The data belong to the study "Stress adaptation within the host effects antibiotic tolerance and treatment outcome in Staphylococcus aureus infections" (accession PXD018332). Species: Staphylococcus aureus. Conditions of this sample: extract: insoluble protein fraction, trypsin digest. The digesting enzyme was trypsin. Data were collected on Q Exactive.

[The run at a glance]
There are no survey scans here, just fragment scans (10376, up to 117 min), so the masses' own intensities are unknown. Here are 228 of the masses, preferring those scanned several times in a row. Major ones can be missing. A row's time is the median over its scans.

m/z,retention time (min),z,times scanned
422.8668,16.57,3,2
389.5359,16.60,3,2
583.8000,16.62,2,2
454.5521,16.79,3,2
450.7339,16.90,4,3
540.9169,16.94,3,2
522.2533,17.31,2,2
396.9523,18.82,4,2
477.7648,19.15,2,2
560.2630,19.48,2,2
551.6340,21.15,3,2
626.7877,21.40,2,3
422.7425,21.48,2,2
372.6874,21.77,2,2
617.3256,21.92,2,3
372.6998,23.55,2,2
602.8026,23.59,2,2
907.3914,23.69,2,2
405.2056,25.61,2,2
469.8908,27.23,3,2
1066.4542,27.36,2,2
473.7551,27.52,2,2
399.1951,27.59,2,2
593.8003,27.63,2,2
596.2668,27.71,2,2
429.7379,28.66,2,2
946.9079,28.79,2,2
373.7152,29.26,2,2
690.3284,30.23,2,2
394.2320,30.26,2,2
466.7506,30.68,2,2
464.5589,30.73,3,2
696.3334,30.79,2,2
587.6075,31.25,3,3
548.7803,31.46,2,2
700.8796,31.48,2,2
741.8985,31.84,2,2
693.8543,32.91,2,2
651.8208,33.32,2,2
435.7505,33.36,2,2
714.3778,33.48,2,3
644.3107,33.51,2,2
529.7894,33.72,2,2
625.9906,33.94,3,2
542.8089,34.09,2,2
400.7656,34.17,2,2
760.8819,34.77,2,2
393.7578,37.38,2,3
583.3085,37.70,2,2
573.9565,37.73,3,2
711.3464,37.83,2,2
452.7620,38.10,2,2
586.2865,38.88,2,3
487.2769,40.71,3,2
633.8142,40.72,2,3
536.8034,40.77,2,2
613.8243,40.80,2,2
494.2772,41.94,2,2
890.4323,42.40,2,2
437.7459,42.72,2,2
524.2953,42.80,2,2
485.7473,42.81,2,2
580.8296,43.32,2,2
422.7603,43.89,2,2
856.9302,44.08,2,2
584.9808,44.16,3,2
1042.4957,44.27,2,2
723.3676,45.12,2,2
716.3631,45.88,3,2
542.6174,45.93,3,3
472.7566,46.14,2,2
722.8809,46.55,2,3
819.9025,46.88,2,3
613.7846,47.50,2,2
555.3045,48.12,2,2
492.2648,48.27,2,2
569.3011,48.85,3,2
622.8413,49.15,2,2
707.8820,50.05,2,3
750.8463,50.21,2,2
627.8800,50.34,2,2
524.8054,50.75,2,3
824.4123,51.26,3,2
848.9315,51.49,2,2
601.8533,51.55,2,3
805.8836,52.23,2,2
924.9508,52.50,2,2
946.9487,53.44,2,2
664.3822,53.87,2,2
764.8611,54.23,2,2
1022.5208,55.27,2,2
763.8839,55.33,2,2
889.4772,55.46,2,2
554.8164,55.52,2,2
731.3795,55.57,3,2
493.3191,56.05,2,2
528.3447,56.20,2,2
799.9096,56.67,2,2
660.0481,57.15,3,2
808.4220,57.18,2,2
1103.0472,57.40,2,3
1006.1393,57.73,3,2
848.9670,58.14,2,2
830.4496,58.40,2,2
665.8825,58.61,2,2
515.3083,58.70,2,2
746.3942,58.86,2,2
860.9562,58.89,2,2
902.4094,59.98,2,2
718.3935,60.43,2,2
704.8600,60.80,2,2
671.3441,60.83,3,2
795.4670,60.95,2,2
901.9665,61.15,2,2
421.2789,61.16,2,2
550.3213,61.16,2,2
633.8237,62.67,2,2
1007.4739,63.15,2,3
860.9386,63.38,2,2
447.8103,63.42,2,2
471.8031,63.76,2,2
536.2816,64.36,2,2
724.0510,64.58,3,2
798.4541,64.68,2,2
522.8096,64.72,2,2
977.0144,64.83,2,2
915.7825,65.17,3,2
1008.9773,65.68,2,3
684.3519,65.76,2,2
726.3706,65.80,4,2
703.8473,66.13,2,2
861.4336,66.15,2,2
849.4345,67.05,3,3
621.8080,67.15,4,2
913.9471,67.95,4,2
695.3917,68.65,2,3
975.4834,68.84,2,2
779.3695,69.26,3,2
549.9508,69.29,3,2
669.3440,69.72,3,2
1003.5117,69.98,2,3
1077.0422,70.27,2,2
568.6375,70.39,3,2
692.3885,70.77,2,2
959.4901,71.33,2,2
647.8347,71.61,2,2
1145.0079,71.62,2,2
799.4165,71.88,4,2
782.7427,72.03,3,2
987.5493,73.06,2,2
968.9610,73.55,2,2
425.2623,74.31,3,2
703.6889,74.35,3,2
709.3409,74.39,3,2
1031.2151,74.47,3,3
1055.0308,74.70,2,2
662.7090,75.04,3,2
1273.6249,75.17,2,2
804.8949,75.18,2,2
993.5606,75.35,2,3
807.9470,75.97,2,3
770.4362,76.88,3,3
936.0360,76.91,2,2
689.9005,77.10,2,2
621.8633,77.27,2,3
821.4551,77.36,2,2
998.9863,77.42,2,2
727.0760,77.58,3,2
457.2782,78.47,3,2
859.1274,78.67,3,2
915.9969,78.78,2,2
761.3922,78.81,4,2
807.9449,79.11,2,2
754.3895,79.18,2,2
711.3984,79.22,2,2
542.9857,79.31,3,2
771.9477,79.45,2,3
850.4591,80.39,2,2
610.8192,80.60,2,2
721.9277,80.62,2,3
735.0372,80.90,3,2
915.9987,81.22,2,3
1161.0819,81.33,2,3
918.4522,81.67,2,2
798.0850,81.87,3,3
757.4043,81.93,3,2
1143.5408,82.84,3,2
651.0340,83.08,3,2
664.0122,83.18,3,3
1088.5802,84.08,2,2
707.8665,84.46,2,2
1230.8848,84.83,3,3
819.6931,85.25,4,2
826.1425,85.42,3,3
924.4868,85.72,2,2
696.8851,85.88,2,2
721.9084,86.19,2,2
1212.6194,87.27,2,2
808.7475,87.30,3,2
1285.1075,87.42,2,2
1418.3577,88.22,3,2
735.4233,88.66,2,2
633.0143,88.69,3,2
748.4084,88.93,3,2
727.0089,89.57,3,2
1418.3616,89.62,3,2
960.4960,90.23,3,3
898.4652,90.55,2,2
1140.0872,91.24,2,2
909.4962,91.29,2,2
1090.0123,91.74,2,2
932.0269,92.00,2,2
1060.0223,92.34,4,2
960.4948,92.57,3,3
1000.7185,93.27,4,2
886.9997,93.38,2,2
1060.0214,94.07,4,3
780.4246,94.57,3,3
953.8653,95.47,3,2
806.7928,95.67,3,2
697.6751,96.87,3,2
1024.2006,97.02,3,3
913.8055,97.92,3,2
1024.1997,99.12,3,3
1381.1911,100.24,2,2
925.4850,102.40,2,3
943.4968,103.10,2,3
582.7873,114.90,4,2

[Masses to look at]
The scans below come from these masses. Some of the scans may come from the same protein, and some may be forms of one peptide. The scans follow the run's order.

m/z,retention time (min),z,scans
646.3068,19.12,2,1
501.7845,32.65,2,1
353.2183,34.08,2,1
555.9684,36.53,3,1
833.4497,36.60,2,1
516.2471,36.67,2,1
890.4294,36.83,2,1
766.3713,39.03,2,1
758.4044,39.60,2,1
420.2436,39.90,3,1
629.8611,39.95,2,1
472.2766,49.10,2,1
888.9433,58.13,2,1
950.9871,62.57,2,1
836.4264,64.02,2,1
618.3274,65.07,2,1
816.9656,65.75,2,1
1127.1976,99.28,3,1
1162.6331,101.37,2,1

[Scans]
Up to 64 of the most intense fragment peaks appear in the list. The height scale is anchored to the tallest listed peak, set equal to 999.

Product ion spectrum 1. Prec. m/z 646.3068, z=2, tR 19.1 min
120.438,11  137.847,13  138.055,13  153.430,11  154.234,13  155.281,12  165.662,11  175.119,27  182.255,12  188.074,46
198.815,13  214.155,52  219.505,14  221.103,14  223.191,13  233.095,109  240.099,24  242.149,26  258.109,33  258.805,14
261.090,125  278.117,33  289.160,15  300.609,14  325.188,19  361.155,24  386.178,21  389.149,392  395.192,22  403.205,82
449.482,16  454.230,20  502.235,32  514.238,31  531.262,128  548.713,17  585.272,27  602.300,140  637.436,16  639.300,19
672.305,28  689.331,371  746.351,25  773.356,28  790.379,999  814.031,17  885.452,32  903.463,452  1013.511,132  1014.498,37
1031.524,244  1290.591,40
Hits:
  MEQITSAQNNR, probability 99%
Protein: RNA methyltransferase (D7S40_01230, A0A641ABZ6)
Fragment matches: 175.119 (y1); 214.155 (internal QI-CO); 233.095 (a2); 240.099 (internal EQ-H2O); 242.149 (internal QI); 258.109 (internal EQ); 261.090 (b2); 289.160 (y2); 361.155 (a3); 386.178 (y3-NH3); 389.149 (b3); 403.205 (y3); 502.235 (b4); 514.238 (y4-NH3); 531.262 (y4); 585.272 (b5-H2O); 602.300 (y5); 672.305 (b6-H2O); 689.331 (y6); 773.356 (y7-NH3); 790.379 (y7); 885.452 (y8-H2O); 903.463 (y8); 1013.511 (y9-H2O); 1014.498 (y9-NH3); 1031.524 (y9)

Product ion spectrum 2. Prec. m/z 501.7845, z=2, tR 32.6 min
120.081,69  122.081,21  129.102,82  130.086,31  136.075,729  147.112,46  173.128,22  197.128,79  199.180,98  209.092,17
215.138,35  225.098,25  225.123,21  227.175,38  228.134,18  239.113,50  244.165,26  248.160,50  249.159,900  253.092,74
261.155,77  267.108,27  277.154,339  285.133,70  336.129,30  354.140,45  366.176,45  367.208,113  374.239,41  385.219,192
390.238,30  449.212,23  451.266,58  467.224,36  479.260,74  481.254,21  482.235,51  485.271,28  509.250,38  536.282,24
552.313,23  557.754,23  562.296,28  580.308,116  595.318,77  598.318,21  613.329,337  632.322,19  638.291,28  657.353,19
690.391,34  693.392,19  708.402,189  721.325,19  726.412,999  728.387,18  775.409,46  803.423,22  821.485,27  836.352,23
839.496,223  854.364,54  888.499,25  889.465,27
Hits:
  YLLIDHTK, probability 99%
Protein: Lactose phosphotransferase system repressor (lacR, P67743)
Fragment matches: 129.102 (y1-H2O); 130.086 (y1-NH3); 136.075 (imm(Y)); 147.112 (y1); 199.180 (internal LL-CO); 225.098 (internal DH-CO); 227.175 (internal LL); 239.113 (internal HT); 248.160 (y2); 249.159 (a2); 253.092 (internal DH); 277.154 (b2); 336.129 (internal DHT-H2O); 354.140 (internal DHT); 366.176 (internal IDH); 367.208 (y3-H2O); 385.219 (y3); 390.238 (b3); 467.224 (internal IDHT); 479.260 (internal LIDH); 482.235 (y4-H2O); 595.318 (y5-H2O); 613.329 (y5); 708.402 (y6-H2O); 726.412 (y6); 821.485 (y7-H2O); 839.496 (y7)

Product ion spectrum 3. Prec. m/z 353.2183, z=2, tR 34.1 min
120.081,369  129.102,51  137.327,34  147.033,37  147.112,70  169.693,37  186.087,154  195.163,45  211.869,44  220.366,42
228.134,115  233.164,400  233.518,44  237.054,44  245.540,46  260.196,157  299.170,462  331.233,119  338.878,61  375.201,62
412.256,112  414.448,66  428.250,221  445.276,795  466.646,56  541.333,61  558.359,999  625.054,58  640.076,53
Hits:
  FAGVALK, probability 60%
Protein: lysostaphin (G0Z46_10820, A0A6G4QH38), if the peptide is right
Fragment matches: 120.081 (imm(F)); 129.102 (y1-H2O); 147.112 (y1); 228.134 (internal AGV); 260.196 (y2); 299.170 (internal AGVA); 331.233 (y3); 375.201 (b4); 541.333 (y6-NH3); 558.359 (y6)

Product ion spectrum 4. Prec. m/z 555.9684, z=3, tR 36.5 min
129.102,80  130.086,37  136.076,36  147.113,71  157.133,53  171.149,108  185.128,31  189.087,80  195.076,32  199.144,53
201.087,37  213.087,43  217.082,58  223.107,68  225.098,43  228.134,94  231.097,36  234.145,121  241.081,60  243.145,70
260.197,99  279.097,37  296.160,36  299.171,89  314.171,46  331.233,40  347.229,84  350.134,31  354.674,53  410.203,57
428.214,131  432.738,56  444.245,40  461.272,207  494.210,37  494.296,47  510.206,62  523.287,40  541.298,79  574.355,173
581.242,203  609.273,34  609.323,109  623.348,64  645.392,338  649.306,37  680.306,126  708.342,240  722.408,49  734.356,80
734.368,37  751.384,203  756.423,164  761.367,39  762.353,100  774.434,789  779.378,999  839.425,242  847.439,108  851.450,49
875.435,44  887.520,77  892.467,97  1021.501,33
Hits:
  VVSHNGNAIEAINISK, probability 99%
Protein: Thymidine kinase (tdk, P65230)
Fragment matches: 129.102 (y1-H2O); 130.086 (y1-NH3); 147.113 (y1); 157.133 (internal AI-CO); 171.149 (a2); 185.128 (internal AI); 199.144 (b2); 201.087 (internal EA); 225.098 (internal SH); 228.134 (internal IN); 234.145 (y2); 296.160 (internal AIE-H2O); 299.171 (internal NAI); 314.171 (internal AIE); 347.229 (y3); 354.674 (b7(2+)); 428.214 (internal NAIE); 444.245 (y4-NH3); 461.272 (y4); 574.355 (y5); 645.392 (y6); 708.342 (b7); 751.384 (b15-H2O(2+)); 756.423 (y7-H2O); 761.367 (b8-H2O); 762.353 (b8-NH3); 774.434 (y7); 779.378 (b8); 875.435 (b9-NH3); 887.520 (y8); 892.467 (b9); 1021.501 (b10)
Probable second peptide in the scan: EEEIDYAIK, 2+, precursor 555.27. Ions: 260.197 (y2); 331.233 (y3); 494.296 (y4); 609.323 (y5); 722.408 (y6); 851.450 (y7)

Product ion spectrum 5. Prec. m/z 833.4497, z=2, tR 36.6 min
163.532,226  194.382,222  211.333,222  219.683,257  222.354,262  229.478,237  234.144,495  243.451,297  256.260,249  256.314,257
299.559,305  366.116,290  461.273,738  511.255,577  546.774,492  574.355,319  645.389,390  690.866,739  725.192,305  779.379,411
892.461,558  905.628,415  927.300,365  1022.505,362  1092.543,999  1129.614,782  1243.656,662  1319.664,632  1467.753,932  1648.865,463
The same neutral mass as scan 4, at another charge and at about the same time. Recurring here: that scan's b8, b9, y2, y4, y5 and y6.
Hits:
  VVSHNGNAIEAINISK, probability 99%
Protein: Thymidine kinase (tdk, P65230)
Fragment matches: 234.144 (y2); 461.273 (y4); 511.255 (b10(2+)); 546.774 (b11(2+)); 574.355 (y5); 645.389 (y6); 690.866 (y13(2+)); 779.379 (b8); 892.461 (b9); 1092.543 (b11); 1129.614 (y11); 1243.656 (y12); 1319.664 (b13); 1467.753 (y14)

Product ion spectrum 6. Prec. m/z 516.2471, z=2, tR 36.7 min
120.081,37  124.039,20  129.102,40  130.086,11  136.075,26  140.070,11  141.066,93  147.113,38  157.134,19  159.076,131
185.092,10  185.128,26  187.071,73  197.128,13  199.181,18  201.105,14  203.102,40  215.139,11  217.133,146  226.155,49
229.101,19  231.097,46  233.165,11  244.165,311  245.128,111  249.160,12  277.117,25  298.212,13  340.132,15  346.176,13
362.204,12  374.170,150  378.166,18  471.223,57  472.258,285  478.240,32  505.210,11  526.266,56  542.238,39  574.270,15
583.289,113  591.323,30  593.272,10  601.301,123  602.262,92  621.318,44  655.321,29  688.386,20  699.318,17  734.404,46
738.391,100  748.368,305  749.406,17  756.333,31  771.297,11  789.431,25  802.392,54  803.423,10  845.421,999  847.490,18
Hits:
  GEPFEPMPK, probability 99%
Protein: Thymidine kinase (tdk, P65230)
Fragment matches: 120.081 (imm(F)); 129.102 (y1-H2O); 130.086 (y1-NH3); 147.113 (y1); 159.076 (a2); 187.071 (b2); 201.105 (internal PM-CO); 217.133 (internal PF-CO); 226.155 (y2-H2O); 229.101 (internal PM); 244.165 (y2); 245.128 (internal PF); 277.117 (internal FE); 374.170 (internal EPF); 471.223 (internal PFEP); 472.258 (y4); 505.210 (internal FEPM); 583.289 (y5-H2O); 601.301 (y5); 602.262 (internal PFEPM); 699.318 (internal PFEPMP); 748.368 (y6); 845.421 (y7)

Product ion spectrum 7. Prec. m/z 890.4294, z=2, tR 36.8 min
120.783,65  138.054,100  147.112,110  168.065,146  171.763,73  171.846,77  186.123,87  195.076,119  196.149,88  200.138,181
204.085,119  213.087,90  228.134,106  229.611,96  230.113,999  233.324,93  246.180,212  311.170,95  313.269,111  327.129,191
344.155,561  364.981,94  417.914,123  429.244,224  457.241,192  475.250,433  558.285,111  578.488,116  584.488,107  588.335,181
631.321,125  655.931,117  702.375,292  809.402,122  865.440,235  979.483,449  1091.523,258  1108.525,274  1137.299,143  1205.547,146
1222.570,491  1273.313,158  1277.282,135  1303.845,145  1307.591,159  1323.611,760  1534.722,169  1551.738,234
Hits:
  TQNLTNENYNINDVK, probability 99%
Protein: Sensor protein VraS (vraS, Q7A2Q0)
Fragment matches: 147.112 (y1); 200.138 (internal NL-CO); 213.087 (b2-NH3); 228.134 (internal NL); 230.113 (b2); 246.180 (y2); 327.129 (b3-NH3); 344.155 (b3); 429.244 (a4); 457.241 (b4); 475.250 (y4); 558.285 (b5); 588.335 (y5); 702.375 (y6); 865.440 (y7); 979.483 (y8); 1108.525 (y9); 1205.547 (y10-NH3); 1222.570 (y10); 1323.611 (y11)

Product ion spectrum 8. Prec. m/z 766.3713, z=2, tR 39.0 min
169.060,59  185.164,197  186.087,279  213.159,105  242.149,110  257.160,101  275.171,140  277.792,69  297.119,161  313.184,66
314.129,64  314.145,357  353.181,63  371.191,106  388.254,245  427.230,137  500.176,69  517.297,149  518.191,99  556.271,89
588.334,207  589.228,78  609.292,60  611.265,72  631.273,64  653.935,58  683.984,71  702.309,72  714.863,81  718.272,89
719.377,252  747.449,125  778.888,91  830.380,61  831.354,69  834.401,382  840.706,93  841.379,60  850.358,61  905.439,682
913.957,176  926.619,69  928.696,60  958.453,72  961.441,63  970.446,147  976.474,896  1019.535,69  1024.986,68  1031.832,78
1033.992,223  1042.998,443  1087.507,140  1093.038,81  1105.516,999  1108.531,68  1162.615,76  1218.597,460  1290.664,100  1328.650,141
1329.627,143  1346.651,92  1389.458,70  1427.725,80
Hits:
  GQQLEAADMAEIQK, probability 99%
Protein: Regulatory protein RecX (recX, P66002)
Fragment matches: 169.060 (b2-NH3); 186.087 (b2); 242.149 (internal QL); 257.160 (y2-H2O); 275.171 (y2); 297.119 (b3-NH3); 314.145 (b3); 353.181 (internal QLE-H2O); 371.191 (internal QLE); 388.254 (y3); 427.230 (b4); 517.297 (y4); 556.271 (b5); 588.334 (y5); 609.292 (b6-H2O); 719.377 (y6); 834.401 (y7); 905.439 (y8); 976.474 (y9); 1087.507 (y10-H2O); 1105.516 (y10); 1218.597 (y11); 1328.650 (y12-H2O); 1329.627 (y12-NH3); 1346.651 (y12)

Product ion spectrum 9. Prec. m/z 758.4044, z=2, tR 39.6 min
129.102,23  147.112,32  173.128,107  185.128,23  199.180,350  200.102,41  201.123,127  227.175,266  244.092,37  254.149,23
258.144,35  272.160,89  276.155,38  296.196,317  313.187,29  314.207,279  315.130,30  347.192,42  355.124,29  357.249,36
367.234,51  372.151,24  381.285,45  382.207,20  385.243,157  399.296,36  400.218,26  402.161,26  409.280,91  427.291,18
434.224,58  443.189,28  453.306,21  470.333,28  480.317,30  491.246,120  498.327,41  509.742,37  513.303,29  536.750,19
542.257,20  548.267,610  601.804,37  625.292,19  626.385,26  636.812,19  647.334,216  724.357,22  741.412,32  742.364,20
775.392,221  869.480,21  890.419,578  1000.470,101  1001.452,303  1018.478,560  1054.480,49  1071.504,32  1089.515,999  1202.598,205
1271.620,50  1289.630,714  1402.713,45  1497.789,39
Hits:
  IISLYELDKEGHV, probability 65%
Protein: DUF2089 domain-containing protein (Q8GPI2), if the peptide is right
Fragment matches: 173.128 (internal IS-CO); 199.180 (a2); 201.123 (internal IS); 227.175 (b2); 258.144 (internal KE); 296.196 (b3-H2O); 314.207 (b3); 399.296 (a4); 409.280 (b4-H2O); 427.291 (b4); 536.750 (y9-NH3(2+)); 601.804 (y10(2+)); 636.812 (y11-NH3(2+)); 1071.504 (y9-H2O); 1089.515 (y9); 1202.598 (y10); 1271.620 (y11-H2O); 1289.630 (y11); 1402.713 (y12)

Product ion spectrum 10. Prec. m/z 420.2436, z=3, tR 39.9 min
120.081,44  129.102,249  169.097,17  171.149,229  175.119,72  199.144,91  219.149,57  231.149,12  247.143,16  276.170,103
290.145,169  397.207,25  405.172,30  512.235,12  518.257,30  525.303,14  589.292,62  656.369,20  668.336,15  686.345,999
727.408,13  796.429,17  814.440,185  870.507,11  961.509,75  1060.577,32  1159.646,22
Hits:
  VVVFKPAIDDR, probability 99%
Protein: Thymidine kinase (tdk, P65230)
Fragment matches: 120.081 (imm(F)); 169.097 (internal PA); 171.149 (a2); 175.119 (y1); 199.144 (b2); 219.149 (internal VF-CO); 247.143 (internal VF); 276.170 (internal FK); 290.145 (y2); 397.207 (internal PAID); 405.172 (y3); 512.235 (internal PAIDD); 518.257 (y4); 589.292 (y5); 668.336 (y6-H2O); 686.345 (y6); 796.429 (y7-H2O); 814.440 (y7); 961.509 (y8); 1060.577 (y9); 1159.646 (y10)

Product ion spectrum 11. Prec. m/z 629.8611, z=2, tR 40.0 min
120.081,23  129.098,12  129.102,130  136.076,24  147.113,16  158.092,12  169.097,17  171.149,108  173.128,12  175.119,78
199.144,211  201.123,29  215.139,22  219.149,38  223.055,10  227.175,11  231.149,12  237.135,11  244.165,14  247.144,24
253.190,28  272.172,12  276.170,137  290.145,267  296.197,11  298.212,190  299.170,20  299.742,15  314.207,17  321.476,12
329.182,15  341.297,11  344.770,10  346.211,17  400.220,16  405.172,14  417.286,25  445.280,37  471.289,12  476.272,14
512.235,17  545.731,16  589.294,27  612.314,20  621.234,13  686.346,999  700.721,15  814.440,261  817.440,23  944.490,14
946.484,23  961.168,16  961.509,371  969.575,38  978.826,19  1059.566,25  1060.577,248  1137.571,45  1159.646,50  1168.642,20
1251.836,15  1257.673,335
The same neutral mass as scan 10, in a different charge state and at about the same time. The peaks in common include scan 10's y2, y3, y5, y6, y7, y8, y9 and y10.
Hits:
  VVVFKPAIDDR, probability 99%
Protein: Thymidine kinase (tdk, P65230)
Fragment matches: 120.081 (imm(F)); 158.092 (y1-NH3); 169.097 (internal PA); 171.149 (a2); 175.119 (y1); 199.144 (b2); 219.149 (internal VF-CO); 247.144 (internal VF); 276.170 (internal FK); 290.145 (y2); 298.212 (b3); 346.211 (internal VVF); 405.172 (y3); 417.286 (a4); 445.280 (b4); 512.235 (internal PAIDD); 589.294 (y5); 686.346 (y6); 814.440 (y7); 944.490 (y8-NH3); 961.509 (y8); 969.575 (b9); 1060.577 (y9); 1159.646 (y10)

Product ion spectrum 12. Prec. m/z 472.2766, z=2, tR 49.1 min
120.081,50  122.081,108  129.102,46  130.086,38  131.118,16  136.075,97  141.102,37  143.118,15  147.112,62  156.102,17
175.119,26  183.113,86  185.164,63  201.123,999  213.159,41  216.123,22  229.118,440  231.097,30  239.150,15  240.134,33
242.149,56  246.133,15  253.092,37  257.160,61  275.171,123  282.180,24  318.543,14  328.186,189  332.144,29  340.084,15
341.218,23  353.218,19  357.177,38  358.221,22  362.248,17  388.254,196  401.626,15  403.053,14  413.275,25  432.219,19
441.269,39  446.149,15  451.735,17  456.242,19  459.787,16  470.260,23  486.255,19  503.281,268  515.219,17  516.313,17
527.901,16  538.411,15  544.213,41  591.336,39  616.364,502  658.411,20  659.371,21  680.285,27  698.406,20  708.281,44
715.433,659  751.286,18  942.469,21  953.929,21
Hits:
  DLVIDLQK, probability 99%
Protein: Sensor protein VraS (vraS, Q7A2Q0)
Fragment matches: 129.102 (y1-H2O); 130.086 (y1-NH3); 147.112 (y1); 185.164 (internal LV-CO); 201.123 (a2); 213.159 (internal LV); 229.118 (b2); 242.149 (internal LQ); 257.160 (y2-H2O); 275.171 (y2); 328.186 (b3); 357.177 (internal DLQ); 358.221 (y6(2+)); 388.254 (y3); 413.275 (a4); 441.269 (b4); 470.260 (internal IDLQ); 486.255 (y4-NH3); 503.281 (y4); 616.364 (y5); 698.406 (y6-NH3); 715.433 (y6)

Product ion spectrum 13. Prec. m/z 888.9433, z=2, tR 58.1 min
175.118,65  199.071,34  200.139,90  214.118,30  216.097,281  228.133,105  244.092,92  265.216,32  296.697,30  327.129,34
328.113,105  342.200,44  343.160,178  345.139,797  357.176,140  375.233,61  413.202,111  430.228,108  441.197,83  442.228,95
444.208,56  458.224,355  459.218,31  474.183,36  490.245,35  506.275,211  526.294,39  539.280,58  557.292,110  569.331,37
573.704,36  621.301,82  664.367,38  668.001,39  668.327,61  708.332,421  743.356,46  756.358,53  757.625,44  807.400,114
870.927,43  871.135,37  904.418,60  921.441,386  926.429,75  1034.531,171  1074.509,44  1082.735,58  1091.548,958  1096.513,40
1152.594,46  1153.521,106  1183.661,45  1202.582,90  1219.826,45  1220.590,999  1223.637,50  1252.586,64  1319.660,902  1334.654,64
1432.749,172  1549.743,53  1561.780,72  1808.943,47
Hits:
  TNEIVEGLNVSDMTVR, probability 99%
Protein: Lactose phosphotransferase system repressor (lacR, P67743)
Fragment matches: 175.118 (y1); 199.071 (b2-NH3); 200.139 (internal LN-CO); 214.118 (internal NV); 216.097 (b2); 228.133 (internal LN); 244.092 (internal NE); 327.129 (b3-H2O); 328.113 (b3-NH3); 342.200 (internal EIV); 345.139 (b3); 357.176 (internal NEI); 375.233 (y3); 430.228 (a4); 441.197 (b4-NH3); 458.224 (b4); 506.275 (y4); 539.280 (b5-H2O); 557.292 (b5); 621.301 (y5); 668.327 (b6-H2O); 708.332 (y6); 743.356 (b7); 807.400 (y7); 904.418 (y8-NH3); 921.441 (y8); 1034.531 (y9); 1091.548 (y10); 1202.582 (y11-H2O); 1220.590 (y11); 1319.660 (y12); 1432.749 (y13); 1561.780 (y14)

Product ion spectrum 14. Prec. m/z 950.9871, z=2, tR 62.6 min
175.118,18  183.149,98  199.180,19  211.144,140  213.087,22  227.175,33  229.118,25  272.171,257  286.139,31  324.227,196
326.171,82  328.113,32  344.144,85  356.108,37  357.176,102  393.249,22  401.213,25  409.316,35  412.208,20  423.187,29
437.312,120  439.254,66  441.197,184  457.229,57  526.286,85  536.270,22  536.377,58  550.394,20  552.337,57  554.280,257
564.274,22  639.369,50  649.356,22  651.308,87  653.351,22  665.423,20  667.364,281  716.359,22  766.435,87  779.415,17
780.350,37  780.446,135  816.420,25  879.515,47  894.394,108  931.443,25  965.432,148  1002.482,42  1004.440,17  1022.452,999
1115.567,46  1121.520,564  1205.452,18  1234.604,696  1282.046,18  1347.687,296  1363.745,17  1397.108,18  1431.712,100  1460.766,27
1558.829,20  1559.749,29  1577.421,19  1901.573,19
Hits:
  IDDPIILVGANESYEPR, probability 99%
Protein: Thymidine kinase (tdk, P65230)
Fragment matches: 175.118 (y1); 183.149 (internal PI-CO); 199.180 (internal II-CO); 211.144 (internal PI); 213.087 (internal DP); 227.175 (internal II); 229.118 (b2); 272.171 (y2); 324.227 (internal PII); 326.171 (internal DPI); 328.113 (internal DDP); 344.144 (b3); 401.213 (y3); 423.187 (b4-H2O); 437.312 (internal PIIL); 439.254 (internal DPII); 441.197 (b4); 526.286 (a5); 536.270 (b5-H2O); 536.377 (internal PIILV); 554.280 (b5); 564.274 (y4); 639.369 (a6); 649.356 (b6-H2O); 651.308 (y5); 667.364 (b6); 779.415 (y14(2+)); 780.350 (y6); 780.446 (b7); 879.515 (b8); 894.394 (y7); 965.432 (y8); 1004.440 (y9-H2O); 1022.452 (y9); 1121.520 (y10); 1234.604 (y11); 1347.687 (y12); 1460.766 (y13)

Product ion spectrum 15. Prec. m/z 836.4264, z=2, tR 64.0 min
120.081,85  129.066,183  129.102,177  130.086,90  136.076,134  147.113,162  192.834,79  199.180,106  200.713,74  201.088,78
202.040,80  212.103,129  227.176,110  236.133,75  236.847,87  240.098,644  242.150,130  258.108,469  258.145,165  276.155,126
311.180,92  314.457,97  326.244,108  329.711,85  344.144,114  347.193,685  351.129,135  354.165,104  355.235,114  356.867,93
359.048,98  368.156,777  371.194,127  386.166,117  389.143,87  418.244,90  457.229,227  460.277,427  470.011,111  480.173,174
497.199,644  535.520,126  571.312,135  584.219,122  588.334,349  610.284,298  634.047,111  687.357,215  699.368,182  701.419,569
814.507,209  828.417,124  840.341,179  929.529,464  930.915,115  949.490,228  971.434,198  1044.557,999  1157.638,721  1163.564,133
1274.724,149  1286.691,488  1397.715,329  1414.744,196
Hits:
  EQQELDDIIQIAEK, probability 99%
Protein: Regulatory protein RecX (recX, P66002)
Fragment matches: 129.102 (y1-H2O); 130.086 (y1-NH3); 147.113 (y1); 199.180 (internal II-CO); 201.088 (internal AE); 227.176 (internal II); 240.098 (b2-H2O); 242.150 (internal IQ); 258.108 (b2); 258.145 (y2-H2O); 276.155 (y2); 344.144 (internal LDD); 347.193 (y3); 355.235 (internal IIQ); 368.156 (b3-H2O); 371.194 (internal QEL); 386.166 (b3); 457.229 (internal LDDI); 460.277 (y4); 497.199 (b4-H2O); 571.312 (y5-NH3); 588.334 (y5); 610.284 (b5-H2O); 701.419 (y6); 814.507 (y7); 840.341 (b7-H2O); 929.529 (y8); 971.434 (b8); 1044.557 (y9); 1157.638 (y10); 1286.691 (y11); 1397.715 (y12-NH3); 1414.744 (y12)

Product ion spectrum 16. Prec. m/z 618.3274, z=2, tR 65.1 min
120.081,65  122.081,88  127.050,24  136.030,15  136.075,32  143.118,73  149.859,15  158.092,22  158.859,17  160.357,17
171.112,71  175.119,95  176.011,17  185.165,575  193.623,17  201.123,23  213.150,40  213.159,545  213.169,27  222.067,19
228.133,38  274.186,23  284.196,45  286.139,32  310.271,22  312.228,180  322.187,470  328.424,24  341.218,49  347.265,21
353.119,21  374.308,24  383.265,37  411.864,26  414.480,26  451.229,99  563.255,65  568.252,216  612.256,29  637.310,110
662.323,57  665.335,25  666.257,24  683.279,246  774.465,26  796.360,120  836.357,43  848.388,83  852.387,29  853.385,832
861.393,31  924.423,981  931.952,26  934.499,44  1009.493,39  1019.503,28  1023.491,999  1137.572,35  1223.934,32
Hits:
  VIVAGLDMDFR, probability 99%
Protein: Thymidine kinase (tdk, P65230)
Fragment matches: 120.081 (imm(F)); 143.118 (internal VA-CO); 158.092 (y1-NH3); 171.112 (internal VA); 175.119 (y1); 185.165 (a2); 213.159 (b2); 228.133 (internal VAG); 284.196 (internal IVA); 286.139 (internal GLD); 312.228 (b3); 322.187 (y2); 341.218 (internal IVAG); 383.265 (b4); 568.252 (y4); 666.257 (y5-NH3); 683.279 (y5); 796.360 (y6); 836.357 (y7-NH3); 853.385 (y7); 924.423 (y8); 1023.491 (y9)

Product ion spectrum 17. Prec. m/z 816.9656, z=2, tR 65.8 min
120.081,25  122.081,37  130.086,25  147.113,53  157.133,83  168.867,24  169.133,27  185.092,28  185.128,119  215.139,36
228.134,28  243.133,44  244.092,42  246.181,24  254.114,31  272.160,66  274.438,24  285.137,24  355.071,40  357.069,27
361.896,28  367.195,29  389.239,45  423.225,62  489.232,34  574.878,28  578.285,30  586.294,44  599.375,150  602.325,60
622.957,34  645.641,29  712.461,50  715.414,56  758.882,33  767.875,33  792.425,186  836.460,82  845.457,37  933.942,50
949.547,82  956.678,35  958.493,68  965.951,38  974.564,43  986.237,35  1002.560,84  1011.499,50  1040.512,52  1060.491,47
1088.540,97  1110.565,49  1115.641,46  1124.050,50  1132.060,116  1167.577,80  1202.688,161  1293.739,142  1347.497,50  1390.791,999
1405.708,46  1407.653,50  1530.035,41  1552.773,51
Hits:
  LEPPLDQQIPILEK, probability 90%
Protein: Sensor protein VraS (vraS, Q7A2Q0)
Fragment matches: 130.086 (y1-NH3); 147.113 (y1); 215.139 (a2); 243.133 (b2); 389.239 (y3); 423.225 (internal PPLD); 599.375 (y5); 712.461 (y6); 1293.739 (y11); 1390.791 (y12)

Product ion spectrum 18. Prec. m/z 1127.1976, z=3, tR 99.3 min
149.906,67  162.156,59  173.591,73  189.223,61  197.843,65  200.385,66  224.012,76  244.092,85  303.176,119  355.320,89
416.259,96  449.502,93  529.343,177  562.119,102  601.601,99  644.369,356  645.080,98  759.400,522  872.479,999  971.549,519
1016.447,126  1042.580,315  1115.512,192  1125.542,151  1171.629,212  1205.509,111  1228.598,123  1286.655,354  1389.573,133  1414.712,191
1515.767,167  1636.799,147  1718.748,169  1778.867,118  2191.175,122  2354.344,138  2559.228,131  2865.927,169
Hits:
  GFEMETIHAVLNEMDFTQDEAVLDDLLQR, probability 99%
Protein: Regulatory protein RecX (recX, P66002)
Fragment matches: 244.092 (internal NE); 303.176 (y2); 416.259 (y3); 529.343 (y4); 644.369 (y5); 759.400 (y6); 872.479 (y7); 971.549 (y8); 1016.447 (b9); 1042.580 (y9); 1115.512 (b10); 1171.629 (y10); 1228.598 (b11); 1286.655 (y11); 1414.712 (y12); 1515.767 (y13)

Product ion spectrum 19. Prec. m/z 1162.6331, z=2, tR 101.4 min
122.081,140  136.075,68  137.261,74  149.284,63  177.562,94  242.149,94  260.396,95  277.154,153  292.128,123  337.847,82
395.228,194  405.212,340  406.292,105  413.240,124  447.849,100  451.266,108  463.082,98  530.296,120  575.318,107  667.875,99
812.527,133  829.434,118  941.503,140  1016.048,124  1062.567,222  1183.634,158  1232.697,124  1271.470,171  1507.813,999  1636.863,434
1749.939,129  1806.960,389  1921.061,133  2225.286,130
Hits:
  LYQLGIEPNIIEIFTELYR, probability 99%
Protein: a variant or close relative of Regulatory protein RecX (recX, P66002)
Fragment matches: 136.075 (imm(Y)); 242.149 (internal QL); 277.154 (b2); 292.128 (internal YQ); 405.212 (b3); 413.240 (internal LGIE); 451.266 (y3); 575.318 (b5); 941.503 (y7); 1016.048 (y17-NH3(2+)); 1183.634 (y9); 1507.813 (y12); 1636.863 (y13); 1749.939 (y14); 1806.960 (y15)

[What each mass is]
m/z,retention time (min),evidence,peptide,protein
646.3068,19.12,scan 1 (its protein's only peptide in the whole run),MEQITSAQNNR,RNA methyltransferase (A0A641ABZ6) (rests on one peptide)
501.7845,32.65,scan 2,YLLIDHTK,lacR
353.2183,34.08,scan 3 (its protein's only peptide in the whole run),FAGVALK (uncertain),"lysostaphin (A0A6G4QH38), if the peptide is right (rests on one peptide)"
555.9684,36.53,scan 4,VVSHNGNAIEAINISK,tdk
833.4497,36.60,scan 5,VVSHNGNAIEAINISK,tdk
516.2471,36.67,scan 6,GEPFEPMPK,tdk
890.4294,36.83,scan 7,TQNLTNENYNINDVK,vraS
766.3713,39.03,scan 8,GQQLEAADMAEIQK,recX
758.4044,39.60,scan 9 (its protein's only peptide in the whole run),IISLYELDKEGHV (uncertain),"DUF2089 domain-containing protein (Q8GPI2), if the peptide is right (rests on one peptide)"
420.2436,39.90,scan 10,VVVFKPAIDDR,tdk
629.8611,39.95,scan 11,VVVFKPAIDDR,tdk
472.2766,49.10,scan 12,DLVIDLQK,vraS
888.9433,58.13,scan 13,TNEIVEGLNVSDMTVR,lacR
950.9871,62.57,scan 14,IDDPIILVGANESYEPR,tdk
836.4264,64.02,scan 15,EQQELDDIIQIAEK,recX
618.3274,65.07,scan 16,VIVAGLDMDFR,tdk
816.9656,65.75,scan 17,LEPPLDQQIPILEK,vraS
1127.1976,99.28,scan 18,GFEMETIHAVLNEMDFTQDEAVLDDLLQR,recX
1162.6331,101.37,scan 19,LYQLGIEPNIIEIFTELYR,a variant or close relative of recX

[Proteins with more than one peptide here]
- Scans 2 and 13: 2 peptides of Lactose phosphotransferase system repressor (lacR, P67743). These scans cover residues 22-37 and 205-212 of its 251 residues.
- Scans 4, 5, 6, 10, 11, 14 and 16: 5 peptides of Thymidine kinase (tdk, P65230). These scans cover residues 39-49, 55-70, 111-130 and 166-182 of its 199 residues.
- Scans 7, 12 and 17: 3 peptides of Sensor protein VraS (vraS, Q7A2Q0). These scans cover residues 125-139, 178-191 and 223-230 of its 347 residues.
- Scans 8, 15, 18 and 19: 4 peptides of Regulatory protein RecX (recX, P66002) or of its close relatives.